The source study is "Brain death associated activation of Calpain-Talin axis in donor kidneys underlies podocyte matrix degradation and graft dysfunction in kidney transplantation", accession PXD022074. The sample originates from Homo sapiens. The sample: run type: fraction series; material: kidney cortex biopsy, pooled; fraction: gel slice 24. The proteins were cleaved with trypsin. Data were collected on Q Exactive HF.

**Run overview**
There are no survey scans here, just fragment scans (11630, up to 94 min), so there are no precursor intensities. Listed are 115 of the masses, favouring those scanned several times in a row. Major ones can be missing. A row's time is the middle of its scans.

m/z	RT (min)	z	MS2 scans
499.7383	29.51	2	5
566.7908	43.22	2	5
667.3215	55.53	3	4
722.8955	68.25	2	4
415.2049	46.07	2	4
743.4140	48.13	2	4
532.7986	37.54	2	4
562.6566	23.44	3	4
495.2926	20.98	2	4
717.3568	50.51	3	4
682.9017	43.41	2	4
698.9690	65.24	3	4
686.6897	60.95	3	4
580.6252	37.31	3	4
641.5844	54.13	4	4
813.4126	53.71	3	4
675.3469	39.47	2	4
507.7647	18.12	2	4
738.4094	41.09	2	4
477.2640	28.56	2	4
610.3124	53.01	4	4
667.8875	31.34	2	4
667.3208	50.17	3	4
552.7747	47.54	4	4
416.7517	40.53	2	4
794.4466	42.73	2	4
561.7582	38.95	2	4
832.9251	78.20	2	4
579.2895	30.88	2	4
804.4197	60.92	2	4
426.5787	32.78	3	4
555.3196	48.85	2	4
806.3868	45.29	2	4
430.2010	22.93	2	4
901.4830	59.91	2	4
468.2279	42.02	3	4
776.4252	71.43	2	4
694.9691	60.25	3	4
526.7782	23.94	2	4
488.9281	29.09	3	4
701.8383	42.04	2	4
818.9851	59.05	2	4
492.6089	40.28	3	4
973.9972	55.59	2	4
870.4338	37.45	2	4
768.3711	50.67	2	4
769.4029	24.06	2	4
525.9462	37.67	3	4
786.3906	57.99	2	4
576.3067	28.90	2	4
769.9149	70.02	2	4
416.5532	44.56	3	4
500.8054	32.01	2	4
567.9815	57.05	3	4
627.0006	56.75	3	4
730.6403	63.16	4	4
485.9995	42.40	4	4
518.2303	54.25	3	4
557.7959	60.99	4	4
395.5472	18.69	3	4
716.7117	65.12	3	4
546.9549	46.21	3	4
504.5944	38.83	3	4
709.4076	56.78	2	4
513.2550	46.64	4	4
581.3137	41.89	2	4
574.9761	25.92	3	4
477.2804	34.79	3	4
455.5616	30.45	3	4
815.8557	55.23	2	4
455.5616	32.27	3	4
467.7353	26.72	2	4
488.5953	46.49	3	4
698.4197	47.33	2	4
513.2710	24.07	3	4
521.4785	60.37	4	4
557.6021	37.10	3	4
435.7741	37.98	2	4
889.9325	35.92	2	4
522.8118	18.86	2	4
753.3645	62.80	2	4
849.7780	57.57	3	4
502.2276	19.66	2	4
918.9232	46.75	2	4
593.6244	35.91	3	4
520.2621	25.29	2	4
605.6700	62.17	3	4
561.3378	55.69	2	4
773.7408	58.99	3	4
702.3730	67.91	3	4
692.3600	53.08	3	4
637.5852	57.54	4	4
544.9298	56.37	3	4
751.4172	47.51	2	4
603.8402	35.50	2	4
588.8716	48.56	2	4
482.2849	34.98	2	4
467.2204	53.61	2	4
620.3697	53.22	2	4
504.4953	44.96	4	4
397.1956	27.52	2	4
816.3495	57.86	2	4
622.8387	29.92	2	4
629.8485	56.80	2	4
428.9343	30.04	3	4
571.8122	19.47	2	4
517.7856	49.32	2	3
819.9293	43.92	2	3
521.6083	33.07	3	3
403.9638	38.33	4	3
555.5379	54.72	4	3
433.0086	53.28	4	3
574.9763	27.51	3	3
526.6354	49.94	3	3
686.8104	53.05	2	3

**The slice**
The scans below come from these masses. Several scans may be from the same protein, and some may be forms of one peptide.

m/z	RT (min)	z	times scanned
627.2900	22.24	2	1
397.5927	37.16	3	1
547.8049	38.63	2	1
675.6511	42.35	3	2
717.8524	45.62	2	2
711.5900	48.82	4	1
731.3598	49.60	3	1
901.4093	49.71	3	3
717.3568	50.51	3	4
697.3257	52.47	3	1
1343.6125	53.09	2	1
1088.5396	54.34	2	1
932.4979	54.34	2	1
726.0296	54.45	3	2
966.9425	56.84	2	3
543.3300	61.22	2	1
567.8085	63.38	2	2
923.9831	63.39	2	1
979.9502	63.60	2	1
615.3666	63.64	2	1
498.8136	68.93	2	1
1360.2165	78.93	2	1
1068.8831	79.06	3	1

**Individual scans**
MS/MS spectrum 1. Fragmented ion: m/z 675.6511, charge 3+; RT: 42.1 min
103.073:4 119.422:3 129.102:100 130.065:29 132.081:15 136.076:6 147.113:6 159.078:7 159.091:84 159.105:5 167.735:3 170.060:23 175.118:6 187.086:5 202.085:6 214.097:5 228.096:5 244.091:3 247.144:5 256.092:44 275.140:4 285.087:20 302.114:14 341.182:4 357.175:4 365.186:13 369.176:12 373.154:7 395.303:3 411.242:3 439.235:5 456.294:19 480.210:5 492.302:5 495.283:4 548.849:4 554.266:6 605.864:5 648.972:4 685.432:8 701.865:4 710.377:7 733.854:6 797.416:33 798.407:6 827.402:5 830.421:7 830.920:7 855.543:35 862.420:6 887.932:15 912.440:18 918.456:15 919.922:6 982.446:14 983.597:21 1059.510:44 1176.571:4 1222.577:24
Ion assignments: y1-H2O 129.102 | y1 147.113 | W immonium 159.091 | b2 302.114 | internal-NEL 357.175 | y3 365.186 | y6²⁺ 369.176 | b3 373.154 | y4 480.210 | y13-CH4SO²⁺ 701.865 | y13²⁺ 733.854 | y15-CH4SO²⁺ 830.421 | y15-CH4SO²⁺+i 830.920 | y15²⁺ 862.420 | y16-CH4SO²⁺ 887.932 | y9-CH4SO 918.456 | y16²⁺ 919.922 | y9 982.446
First choice: WDAWNELKGTSKEDAM[Oxidation]K (very strong)
Protein: Acyl-CoA-binding protein (DBI, P07108)

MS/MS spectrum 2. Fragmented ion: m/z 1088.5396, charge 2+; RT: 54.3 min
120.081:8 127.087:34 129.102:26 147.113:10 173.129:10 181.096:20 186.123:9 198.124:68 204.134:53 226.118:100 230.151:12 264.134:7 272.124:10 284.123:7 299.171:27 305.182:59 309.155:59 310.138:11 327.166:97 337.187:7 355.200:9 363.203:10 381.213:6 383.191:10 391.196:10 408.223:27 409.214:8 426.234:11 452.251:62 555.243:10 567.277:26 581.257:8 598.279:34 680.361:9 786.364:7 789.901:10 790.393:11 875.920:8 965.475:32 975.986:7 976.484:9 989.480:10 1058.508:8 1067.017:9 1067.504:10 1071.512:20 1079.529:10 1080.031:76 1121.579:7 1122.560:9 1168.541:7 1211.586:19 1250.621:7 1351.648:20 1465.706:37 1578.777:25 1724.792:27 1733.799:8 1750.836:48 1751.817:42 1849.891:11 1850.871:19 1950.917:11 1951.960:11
Ion assignments: F immonium 120.081 | a1 127.087 | y1-H2O 129.102 | y1 147.113 | y2-H2O 186.123 | a2 198.124 | y2 204.134 | b2 226.118 | internal-VGD 272.124 | a3 299.171 | y3 305.182 | b3-H2O 309.155 | b3-NH3 310.138 | b3 327.166 | b4-H2O 408.223 | b4 426.234 | y4 452.251 | y5 567.277 | b6-NH3 581.257 | b6 598.279 | y6 680.361 | y14²⁺ 789.901 | y16²⁺ 875.920 | y9 965.475 | y18²⁺ 975.986 | y18²⁺+i 976.484 | p-H2O²⁺ 1079.529 | p-NH3²⁺ 1080.031 | y10 1121.579 | b11 1211.586 | y11 1250.621 | y12 1351.648 | y13 1465.706 | y14 1578.777 | y16-NH3 1733.799 | y16 1750.836 | y17 1849.891
First choice: [Delta:H(2)C(2)]-QATVGDINTERPGMLDFTGK (strong)
Protein: Acyl-CoA-binding protein (DBI, P07108)

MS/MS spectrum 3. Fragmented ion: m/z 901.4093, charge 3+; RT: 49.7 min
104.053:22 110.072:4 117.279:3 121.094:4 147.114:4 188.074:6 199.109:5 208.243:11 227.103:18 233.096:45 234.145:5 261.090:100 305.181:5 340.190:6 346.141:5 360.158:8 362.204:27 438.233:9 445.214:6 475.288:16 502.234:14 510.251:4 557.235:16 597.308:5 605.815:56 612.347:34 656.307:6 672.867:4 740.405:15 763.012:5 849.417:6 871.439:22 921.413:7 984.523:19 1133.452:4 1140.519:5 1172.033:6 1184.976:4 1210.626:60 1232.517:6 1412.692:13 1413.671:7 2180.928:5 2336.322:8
Ion assignments: M immonium 104.053 | H immonium 110.072 | y1 147.114 | internal-PT 199.109 | internal-PE 227.103 | a2 233.096 | y2 234.145 | b2 261.090 | y3 305.181 | internal-PTM[Oxidation] 346.141 | b3 360.158 | y4 362.204 | internal-PTM[Oxidation]V 445.214 | y5 475.288 | internal-ELMQ 502.234 | internal-LMQH 510.251 | y11-NH3²⁺ 597.308 | y11²⁺ 605.815 | y6 612.347 | y7 740.405 | y8 871.439 | y17²⁺ 921.413 | y9 984.523 | y22²⁺ 1172.033 | y11 1210.626 | y13 1412.692
First choice: MEVGPTM[Oxidation]VGDEQSDPELMQHLGASK (very strong)
Protein: GTP cyclohydrolase 1 feedback regulatory protein (GCHFR, P30047)

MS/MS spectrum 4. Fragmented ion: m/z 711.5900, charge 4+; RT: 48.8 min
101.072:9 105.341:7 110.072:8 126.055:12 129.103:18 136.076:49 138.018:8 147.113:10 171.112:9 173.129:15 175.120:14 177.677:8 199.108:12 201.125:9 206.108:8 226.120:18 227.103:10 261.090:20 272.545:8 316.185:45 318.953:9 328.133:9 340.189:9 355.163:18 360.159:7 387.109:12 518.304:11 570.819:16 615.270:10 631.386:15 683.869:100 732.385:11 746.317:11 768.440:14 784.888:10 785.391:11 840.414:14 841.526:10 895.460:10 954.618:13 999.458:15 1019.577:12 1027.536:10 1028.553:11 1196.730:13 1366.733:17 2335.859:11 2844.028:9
Ion assignments: Q immonium 101.072 | H immonium 110.072 | internal-LG 171.112 | y1 175.120 | internal-PT 199.108 | internal-PE 227.103 | b2 261.090 | b3 360.159 | y5 518.304 | y10²⁺ 570.819 | b6 615.270 | y6 631.386 | y12²⁺ 683.869 | y13-H2O²⁺ 732.385 | b7 746.317 | y7 768.440 | y14²⁺ 784.888 | y14²⁺+i 785.391 | y15-NH3²⁺ 840.414 | y18²⁺ 999.458 | y9 1027.536 | y12 1366.733
First choice: MEVGPTMVGDEQSDPELMQHLGASKR selected as M+1 (strong)
Protein: GTP cyclohydrolase 1 feedback regulatory protein (GCHFR, P30047)

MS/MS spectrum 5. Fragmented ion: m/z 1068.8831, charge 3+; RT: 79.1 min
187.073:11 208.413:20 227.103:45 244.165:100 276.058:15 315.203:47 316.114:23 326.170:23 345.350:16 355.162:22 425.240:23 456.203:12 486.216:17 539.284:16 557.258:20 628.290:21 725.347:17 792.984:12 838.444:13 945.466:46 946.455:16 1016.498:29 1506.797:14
Ion assignments: b2 187.073 | internal-PE 227.103 | y2 244.165 | y3 315.203 | b3 316.114 | internal-DIP 326.170 | internal-PEQ 355.162 | internal-PEVV 425.240 | b5 486.216 | internal-PEQIA 539.284 | b6 557.258 | b7 628.290 | b8 725.347 | y8 945.466 | y9 1016.498
First choice: ADEVAAAPEQIAADIPEVVVSLAWDESLAPK (strong)
Protein: Neutrophil defensin 1 (DEFA1, P59665) (or a close relative)

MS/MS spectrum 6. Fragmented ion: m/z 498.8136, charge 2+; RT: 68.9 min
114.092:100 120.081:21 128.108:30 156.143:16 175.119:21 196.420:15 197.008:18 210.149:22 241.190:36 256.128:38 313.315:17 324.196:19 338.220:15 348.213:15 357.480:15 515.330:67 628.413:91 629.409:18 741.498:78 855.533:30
Ion assignments: a1 114.092 | y1 175.119 | b2 256.128 | y4 515.330 | y5 628.413 | y6 741.498 | y7 855.533
First choice: [Acetyl]-VNLLQIVR (very strong)
Protein: NADH dehydrogenase [ubiquinone] 1 beta subcomplex subunit 1 (NDUFB1, O75438)

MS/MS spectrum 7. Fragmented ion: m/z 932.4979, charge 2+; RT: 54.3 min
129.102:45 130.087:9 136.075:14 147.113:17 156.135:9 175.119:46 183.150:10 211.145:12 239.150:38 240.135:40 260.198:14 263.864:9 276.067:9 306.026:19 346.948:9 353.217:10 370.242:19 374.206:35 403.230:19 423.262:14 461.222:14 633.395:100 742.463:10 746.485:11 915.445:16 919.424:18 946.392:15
Ion assignments: y1-H2O 129.102 | y1-NH3 130.087 | Y immonium 136.075 | y1 147.113 | internal-IP-CO 183.150 | internal-IP 211.145 | b2-H2O 239.150 | b2-NH3 240.135 | y2 260.198 | b3-NH3 353.217 | b3 370.242 | internal-PLY 374.206 | y3 423.262 | y5 633.395 | y6 746.485
First choice: QKLFQEDNDIPLYLK (strong)
Protein: Cytochrome c oxidase subunit 7A1, mitochondrial (COX7A1, P24310)

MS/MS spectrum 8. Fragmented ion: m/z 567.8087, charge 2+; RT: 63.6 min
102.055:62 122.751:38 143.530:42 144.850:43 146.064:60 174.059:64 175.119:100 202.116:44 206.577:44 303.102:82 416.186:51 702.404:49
Ion assignments: E immonium 102.055 | a1 146.064 | b1 174.059 | y1 175.119 | b2 303.102 | b3 416.186 | y6-NH3 702.404
First choice: [Delta:H(2)C(2)]-M[Oxidation]ELFLAGRR (strong)
Protein: L-xylulose reductase (DCXR, Q7Z4W1)

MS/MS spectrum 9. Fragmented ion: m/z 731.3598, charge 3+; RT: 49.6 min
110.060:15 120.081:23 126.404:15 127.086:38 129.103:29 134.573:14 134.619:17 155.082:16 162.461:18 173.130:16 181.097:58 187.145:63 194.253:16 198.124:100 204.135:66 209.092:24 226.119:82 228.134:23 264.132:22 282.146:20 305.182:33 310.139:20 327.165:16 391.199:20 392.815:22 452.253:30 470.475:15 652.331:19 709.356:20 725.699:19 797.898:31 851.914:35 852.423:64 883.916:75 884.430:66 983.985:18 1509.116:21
Ion assignments: F immonium 120.081 | a1 127.086 | y1-H2O 129.103 | b1 155.082 | a2 198.124 | y2 204.135 | b2-NH3 209.092 | b2 226.119 | internal-IN 228.134 | y3 305.182 | b3-NH3 310.139 | b3 327.165 | y4 452.253 | p-NH3³⁺ 725.699 | y14²⁺ 797.898 | y16²⁺ 883.916 | y8 884.430 | y18²⁺ 983.985
First choice: [Delta:H(2)C(2)]-QATVGDINTERPGM[Oxidation]LDFTGK (very weak); or [Delta:H(2)C(2)]-QATVGDINTERP[Oxidation]GMLDFTGK (very weak)
Same sequence; the site is what is uncertain.
Protein: Acyl-CoA-binding protein (DBI, P07108), if the peptide is right

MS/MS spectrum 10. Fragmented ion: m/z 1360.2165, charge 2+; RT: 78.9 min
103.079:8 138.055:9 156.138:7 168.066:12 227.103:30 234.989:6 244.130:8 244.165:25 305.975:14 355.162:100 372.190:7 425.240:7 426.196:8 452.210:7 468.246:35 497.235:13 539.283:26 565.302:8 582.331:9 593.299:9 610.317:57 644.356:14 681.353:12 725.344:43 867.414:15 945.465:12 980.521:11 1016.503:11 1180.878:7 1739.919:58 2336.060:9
Compared with scan 5, the neutral mass is about 485.21 Da lighter. Shared peaks include scan 5's y2, y8 and y9.
Ion assignments: y2 244.165 | internal-PEQ 355.162 | internal-PEVV 425.240 | internal-APEQ 426.196 | internal-PEQI 468.246 | b5 497.235 | internal-PEQIA 539.283 | b6-NH3 593.299 | b6 610.317 | y6 644.356 | b7 681.353 | b9 867.414 | y8 945.465 | y9 1016.503 | y16 1739.919
First choice: AAPEQIAADIPEVVVSLAWDESLAPK (strong)
Protein: Neutrophil defensin 1 (DEFA1, P59665) (or a close relative)

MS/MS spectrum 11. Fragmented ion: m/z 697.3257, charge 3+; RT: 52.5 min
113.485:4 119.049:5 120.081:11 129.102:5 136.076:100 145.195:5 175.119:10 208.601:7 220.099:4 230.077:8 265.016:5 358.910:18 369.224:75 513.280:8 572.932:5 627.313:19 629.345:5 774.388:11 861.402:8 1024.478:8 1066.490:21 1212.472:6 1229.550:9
Ion assignments: F immonium 120.081 | Y immonium 136.076 | y1 175.119 | internal-N[Deamidated]N 230.077 | y3 369.224 | b5 513.280 | b6 627.313 | b7 774.388 | y7 861.402 | y8 1024.478 | b9 1066.490 | b10 1229.550
First choice: RALGN[Deamidated]NFYEYYVDDPPR (moderate); or RALGNN[Deamidated]FYEYYVDDPPR (very weak)
Same sequence; the site is what is uncertain.
Protein: GTP cyclohydrolase 1 feedback regulatory protein (GCHFR, P30047)

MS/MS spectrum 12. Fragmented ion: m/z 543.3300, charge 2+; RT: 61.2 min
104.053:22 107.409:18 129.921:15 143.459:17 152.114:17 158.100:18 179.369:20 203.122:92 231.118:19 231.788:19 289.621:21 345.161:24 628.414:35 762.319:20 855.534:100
Against scan 6, this peptide measures about 89.03 Da heavier. The peaks in common include scan 6's y5 and y7. Moved by the same mass: scan 6's b2 to 345.161 (b3 here).
Ion assignments: M immonium 104.053 | a2 203.122 | b2 231.118 | b3 345.161 | y5 628.414 | y7 855.534
First choice: MVNLLQIVR (strong)
Protein: NADH dehydrogenase [ubiquinone] 1 beta subcomplex subunit 1 (NDUFB1, O75438)

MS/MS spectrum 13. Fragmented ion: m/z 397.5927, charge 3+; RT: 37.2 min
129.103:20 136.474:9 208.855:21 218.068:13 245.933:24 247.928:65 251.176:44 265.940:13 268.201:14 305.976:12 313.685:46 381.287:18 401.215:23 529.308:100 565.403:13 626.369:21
Ion assignments: y1-H2O 129.103 | b2-NH3 251.176 | b2 268.201 | y5²⁺ 313.685 | b3 381.287 | y4 529.308 | b5 565.403 | y5 626.369
First choice: [Delta:H(2)C(2)]-IKIIAPPERK (very weak)
Protein: Actin, cytoplasmic 2 (ACTG1, P63261) (or a close relative), if the peptide is right

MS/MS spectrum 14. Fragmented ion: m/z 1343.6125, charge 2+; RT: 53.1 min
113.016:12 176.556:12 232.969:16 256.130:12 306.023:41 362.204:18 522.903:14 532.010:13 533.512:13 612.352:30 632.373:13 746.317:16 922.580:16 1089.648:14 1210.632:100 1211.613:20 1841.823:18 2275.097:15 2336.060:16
Compared with scan 3, this peptide measures about 16.00 Da lighter. The peaks in common include scan 3's y4, y6 and y11.
Ion assignments: internal-GPT 256.130 | y4 362.204 | y6 612.352 | b7 746.317 | y11 1210.632 | y17 1841.823
First choice: MEVGPTMVGDEQSDPELMQHLGASK (weak)
Protein: GTP cyclohydrolase 1 feedback regulatory protein (GCHFR, P30047), if the peptide is right

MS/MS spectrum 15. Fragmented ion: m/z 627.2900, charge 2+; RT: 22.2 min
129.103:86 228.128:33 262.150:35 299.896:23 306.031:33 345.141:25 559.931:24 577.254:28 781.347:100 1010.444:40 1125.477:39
Ion assignments: y2 262.150 | internal-DTQ 345.141 | y5 577.254 | y7 781.347 | y9 1010.444 | y10 1125.477
First choice: KDTQGFGEESR (very strong)
Protein: Small integral membrane protein 7 (SMIM7, Q9BQ49)

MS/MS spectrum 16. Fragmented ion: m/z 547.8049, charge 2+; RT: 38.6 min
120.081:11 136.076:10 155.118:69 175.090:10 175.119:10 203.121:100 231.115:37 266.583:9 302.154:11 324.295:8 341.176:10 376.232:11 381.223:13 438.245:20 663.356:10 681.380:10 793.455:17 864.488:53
Ion assignments: a2 203.121 | b2 231.115 | b3 302.154 | y3 381.223 | y4 438.245 | y7 793.455 | y8 864.488
First choice: VMALELGPHK (strong)
Protein: L-xylulose reductase (DCXR, Q7Z4W1)

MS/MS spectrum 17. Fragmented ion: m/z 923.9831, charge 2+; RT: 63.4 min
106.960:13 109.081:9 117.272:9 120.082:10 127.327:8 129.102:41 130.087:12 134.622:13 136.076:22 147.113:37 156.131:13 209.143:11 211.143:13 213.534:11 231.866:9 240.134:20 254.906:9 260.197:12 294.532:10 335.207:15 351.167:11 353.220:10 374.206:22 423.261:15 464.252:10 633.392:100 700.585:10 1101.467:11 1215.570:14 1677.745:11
Against scan 7, the neutral mass is about 17.03 Da lighter. Recurring here: scan 7's y1, y2, y3 and y5. Shifted by that mass: that scan's b3 to 353.220.
Ion assignments: F immonium 120.082 | y1-H2O 129.102 | y1-NH3 130.087 | Y immonium 136.076 | y1 147.113 | internal-IP 211.143 | b2 240.134 | y2 260.197 | b3-H2O 335.207 | b3 353.220 | internal-PLY 374.206 | y3 423.261 | y5 633.392 | b9 1101.467
First choice: [Gln->pyro-Glu]-QKLFQEDNDIPLYLK (very strong)
Protein: Cytochrome c oxidase subunit 7A1, mitochondrial (COX7A1, P24310)

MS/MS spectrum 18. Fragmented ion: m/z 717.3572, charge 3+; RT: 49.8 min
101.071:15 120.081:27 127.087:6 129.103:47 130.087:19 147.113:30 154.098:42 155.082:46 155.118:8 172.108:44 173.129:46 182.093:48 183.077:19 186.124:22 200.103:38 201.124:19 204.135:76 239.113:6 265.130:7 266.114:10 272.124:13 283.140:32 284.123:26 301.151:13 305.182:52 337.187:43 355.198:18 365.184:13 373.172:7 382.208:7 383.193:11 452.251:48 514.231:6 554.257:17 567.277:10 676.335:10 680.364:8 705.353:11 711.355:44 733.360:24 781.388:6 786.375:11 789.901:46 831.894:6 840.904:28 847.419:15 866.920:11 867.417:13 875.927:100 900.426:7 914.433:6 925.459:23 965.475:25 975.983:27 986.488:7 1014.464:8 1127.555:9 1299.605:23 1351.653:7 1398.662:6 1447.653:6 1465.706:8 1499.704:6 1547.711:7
Relative to scan 2, the neutral mass is about 26.01 Da lighter. Shared peaks include that scan's y4, y5, y6, y9, y13, y14²⁺, y16²⁺ and y18²⁺. Shifted by that mass: scan 2's b2 to 200.103, b3 to 301.151.
Ion assignments: a1 101.071 | F immonium 120.081 | internal-PG-CO 127.087 | y1-H2O 129.103 | y1-NH3 130.087 | y1 147.113 | internal-PG 155.082 | a2 172.108 | internal-TV-CO 173.129 | b2-H2O 182.093 | b2-NH3 183.077 | y2-H2O 186.124 | b2 200.103 | internal-TV 201.124 | y2 204.135 | internal-VGD 272.124 | b3-H2O 283.140 | b3-NH3 284.123 | b3 301.151 | y3 305.182 | internal-TVGD 373.172 | b4-H2O 382.208 | b4-NH3 383.193 | y4 452.251 | internal-PGMLD 514.231 | b6-H2O 554.257 | y5 567.277 | y12²⁺ 676.335 | y6 680.364 | p-H2O³⁺ 711.355 | y13²⁺ 733.360 | b8-H2O 781.388 | y14²⁺ 789.901 | b16-H2O²⁺ 840.904 | y15²⁺ 847.419 | y16-H2O²⁺ 866.920 | y16-NH3²⁺ 867.417 | y16²⁺ 875.927 | b17-H2O²⁺ 914.433 | y17²⁺ 925.459 | y9 965.475 | y18²⁺ 975.983 | y13 1465.706
First choice: QATVGDINTERPGMLDFTGK (very strong)
Protein: Acyl-CoA-binding protein (DBI, P07108)

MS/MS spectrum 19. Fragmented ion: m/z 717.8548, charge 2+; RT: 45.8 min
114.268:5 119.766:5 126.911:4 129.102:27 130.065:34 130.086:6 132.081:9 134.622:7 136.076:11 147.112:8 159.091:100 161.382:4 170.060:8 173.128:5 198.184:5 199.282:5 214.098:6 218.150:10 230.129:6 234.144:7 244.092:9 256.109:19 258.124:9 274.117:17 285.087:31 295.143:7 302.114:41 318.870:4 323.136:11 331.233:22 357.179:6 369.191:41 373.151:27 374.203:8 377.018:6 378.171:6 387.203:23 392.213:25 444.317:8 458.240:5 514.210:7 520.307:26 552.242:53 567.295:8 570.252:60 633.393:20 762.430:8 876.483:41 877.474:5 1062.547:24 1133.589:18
Compared with scan 1, the neutral mass is about 590.24 Da lighter. Shared peaks include that scan's b2, b3 and y1. Moved by the same mass, divided by the ion's charge: that scan's y9 to 392.213 (y4 here), y15²⁺ to 567.295 (y10²⁺ here).
Ion assignments: y1-H2O 129.102 | y1-NH3 130.086 | y1 147.112 | W immonium 159.091 | internal-AW-CO 230.129 | y2 234.144 | internal-NE 244.092 | internal-AW 258.124 | a2 274.117 | b2 302.114 | b3 373.151 | y4-H2O 374.203 | y4 392.213 | y5 520.307 | y10²⁺ 567.295 | y6 633.393 | y7 762.430 | y8 876.483 | y9 1062.547 | y10 1133.589
First choice: WDAWNELKGTSK (very strong)
Protein: Acyl-CoA-binding protein (DBI, P07108)

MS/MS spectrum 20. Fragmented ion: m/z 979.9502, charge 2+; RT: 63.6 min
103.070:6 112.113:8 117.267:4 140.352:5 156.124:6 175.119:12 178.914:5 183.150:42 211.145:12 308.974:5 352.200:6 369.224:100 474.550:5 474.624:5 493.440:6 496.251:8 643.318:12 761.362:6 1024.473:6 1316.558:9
Ion assignments: y1 175.119 | a2 183.150 | b2 211.145 | y3-NH3 352.200 | y3 369.224 | b5 496.251 | b6 643.318 | y8 1024.473
First choice: [Delta:H(2)C(2)]-ALGNNFYEYYVDDPPR (weak)
Protein: GTP cyclohydrolase 1 feedback regulatory protein (GCHFR, P30047), if the peptide is right

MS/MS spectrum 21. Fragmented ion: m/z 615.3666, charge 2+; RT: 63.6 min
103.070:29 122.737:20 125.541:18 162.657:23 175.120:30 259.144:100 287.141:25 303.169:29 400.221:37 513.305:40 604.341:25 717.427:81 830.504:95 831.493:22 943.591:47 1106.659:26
Ion assignments: y1 175.120 | a2 259.144 | b2 287.141 | b3 400.221 | b4 513.305 | y5 604.341 | y6 717.427 | y7 830.504 | y8 943.591 | y9 1106.659
First choice: [Delta:H(2)C(2)]-PYLLISTQIR (strong)
Protein: GTP cyclohydrolase 1 feedback regulatory protein (GCHFR, P30047)

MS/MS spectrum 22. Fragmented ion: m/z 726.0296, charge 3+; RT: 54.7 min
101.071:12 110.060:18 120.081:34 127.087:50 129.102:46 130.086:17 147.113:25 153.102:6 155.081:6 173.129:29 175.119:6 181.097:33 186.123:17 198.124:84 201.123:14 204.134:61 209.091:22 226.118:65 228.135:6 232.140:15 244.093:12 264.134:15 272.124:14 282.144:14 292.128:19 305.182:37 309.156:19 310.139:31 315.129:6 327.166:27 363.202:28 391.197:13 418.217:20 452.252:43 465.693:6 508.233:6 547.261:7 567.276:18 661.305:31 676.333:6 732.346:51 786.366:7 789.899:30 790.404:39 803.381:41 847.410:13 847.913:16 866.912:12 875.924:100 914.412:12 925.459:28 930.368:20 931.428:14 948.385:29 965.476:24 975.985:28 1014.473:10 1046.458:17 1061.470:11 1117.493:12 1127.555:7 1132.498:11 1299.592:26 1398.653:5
Same neutral mass as scan 2, at another charge and at about the same time. The peaks in common include that scan's y2, y3, y4, y5, y9, y14²⁺, y16²⁺ and y18²⁺.
Ion assignments: Q immonium 101.071 | F immonium 120.081 | a1 127.087 | y1-H2O 129.102 | y1-NH3 130.086 | y1 147.113 | b1 155.081 | internal-TV-CO 173.129 | y2-H2O 186.123 | a2 198.124 | internal-TV 201.123 | y2 204.134 | b2-NH3 209.091 | b2 226.118 | internal-IN 228.135 | internal-VGD 272.124 | y3 305.182 | b3-H2O 309.156 | b3-NH3 310.139 | b3 327.166 | y4 452.252 | y5 567.276 | internal-PGMLDF 661.305 | y12²⁺ 676.333 | y14²⁺ 789.899 | y14²⁺+i 790.404 | y15²⁺ 847.410 | y15²⁺+i 847.913 | y16-H2O²⁺ 866.912 | y16²⁺ 875.924 | y17²⁺ 925.459 | y9 965.476 | y18²⁺ 975.985
First choice: [Delta:H(2)C(2)]-QATVGDINTERPGMLDFTGK (strong)
Protein: Acyl-CoA-binding protein (DBI, P07108)

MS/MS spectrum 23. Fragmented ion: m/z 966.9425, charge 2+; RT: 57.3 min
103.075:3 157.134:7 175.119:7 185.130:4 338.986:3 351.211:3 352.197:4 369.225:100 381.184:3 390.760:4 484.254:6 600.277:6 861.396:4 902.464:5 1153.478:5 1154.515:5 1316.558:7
Ion assignments: a2 157.134 | y1 175.119 | b2 185.130 | y3-H2O 351.211 | y3-NH3 352.197 | y3 369.225 | y4 484.254 | b6-NH3 600.277 | y7 861.396 | y10 1316.558
First choice: ALGNNFYEYYVDDPPR (strong)
Protein: GTP cyclohydrolase 1 feedback regulatory protein (GCHFR, P30047)

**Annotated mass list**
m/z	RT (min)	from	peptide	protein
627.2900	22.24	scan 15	KDTQGFGEESR	SMIM7
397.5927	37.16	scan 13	[Delta:H(2)C(2)]-IKIIAPPERK (only a guess)	ACTG1 (or a close relative), if the peptide is right
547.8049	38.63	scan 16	VMALELGPHK	DCXR
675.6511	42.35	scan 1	WDAWNELKGTSKEDAM[Oxidation]K	DBI
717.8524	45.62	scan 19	WDAWNELKGTSK	DBI
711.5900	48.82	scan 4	MEVGPTMVGDEQSDPELMQHLGASKR selected as M+1	GCHFR
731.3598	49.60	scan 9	[Delta:H(2)C(2)]-QATVGDINTERPGM[Oxidation]LDFTGK (only a guess)	DBI, if the peptide is right
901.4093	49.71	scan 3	MEVGPTM[Oxidation]VGDEQSDPELMQHLGASK	GCHFR
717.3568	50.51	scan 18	QATVGDINTERPGMLDFTGK	DBI
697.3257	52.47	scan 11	RALGN[Deamidated]NFYEYYVDDPPR (site uncertain)	GCHFR
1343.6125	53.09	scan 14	MEVGPTMVGDEQSDPELMQHLGASK (uncertain)	GCHFR, if the peptide is right
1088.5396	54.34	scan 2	[Delta:H(2)C(2)]-QATVGDINTERPGMLDFTGK	DBI
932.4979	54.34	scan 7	QKLFQEDNDIPLYLK	COX7A1
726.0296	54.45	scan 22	[Delta:H(2)C(2)]-QATVGDINTERPGMLDFTGK	DBI
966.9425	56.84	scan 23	ALGNNFYEYYVDDPPR	GCHFR
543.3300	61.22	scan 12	MVNLLQIVR	NDUFB1
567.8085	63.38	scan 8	[Delta:H(2)C(2)]-M[Oxidation]ELFLAGRR	DCXR
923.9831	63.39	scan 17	[Gln->pyro-Glu]-QKLFQEDNDIPLYLK	COX7A1
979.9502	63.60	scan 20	[Delta:H(2)C(2)]-ALGNNFYEYYVDDPPR (only a guess)	GCHFR, if the peptide is right
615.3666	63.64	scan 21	[Delta:H(2)C(2)]-PYLLISTQIR	GCHFR
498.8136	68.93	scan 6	[Acetyl]-VNLLQIVR	NDUFB1
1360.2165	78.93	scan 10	AAPEQIAADIPEVVVSLAWDESLAPK	DEFA1 (or a close relative)
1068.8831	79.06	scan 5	ADEVAAAPEQIAADIPEVVVSLAWDESLAPK	DEFA1 (or a close relative)

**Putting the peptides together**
- Scans 1, 2, 18, 19 and 22: 3 peptides of Acyl-CoA-binding protein (DBI, P07108). These scans cover residues 34-53 and 56-72 of its 87 residues. Scan 9 may belong here too.
- Scans 3, 4, 11, 21 and 23: 5 peptides of GTP cyclohydrolase 1 feedback regulatory protein (GCHFR, P30047). These scans cover residues 2-54 of its 84 residues. Scans 14 and 20 may belong here too.
- Scans 5 and 10: 2 peptides of Neutrophil defensin 1 (DEFA1, P59665). These scans cover residues 26-56 of its 94 residues. Each could also come from a close relative.
- Scans 6 and 12: 2 peptides of NADH dehydrogenase [ubiquinone] 1 beta subcomplex subunit 1 (NDUFB1, O75438). These scans cover residues 1-9 of its 58 residues.
- Scans 8 and 16: 2 peptides of L-xylulose reductase (DCXR, Q7Z4W1). These scans cover residues 1-9 and 162-171 of its 244 residues.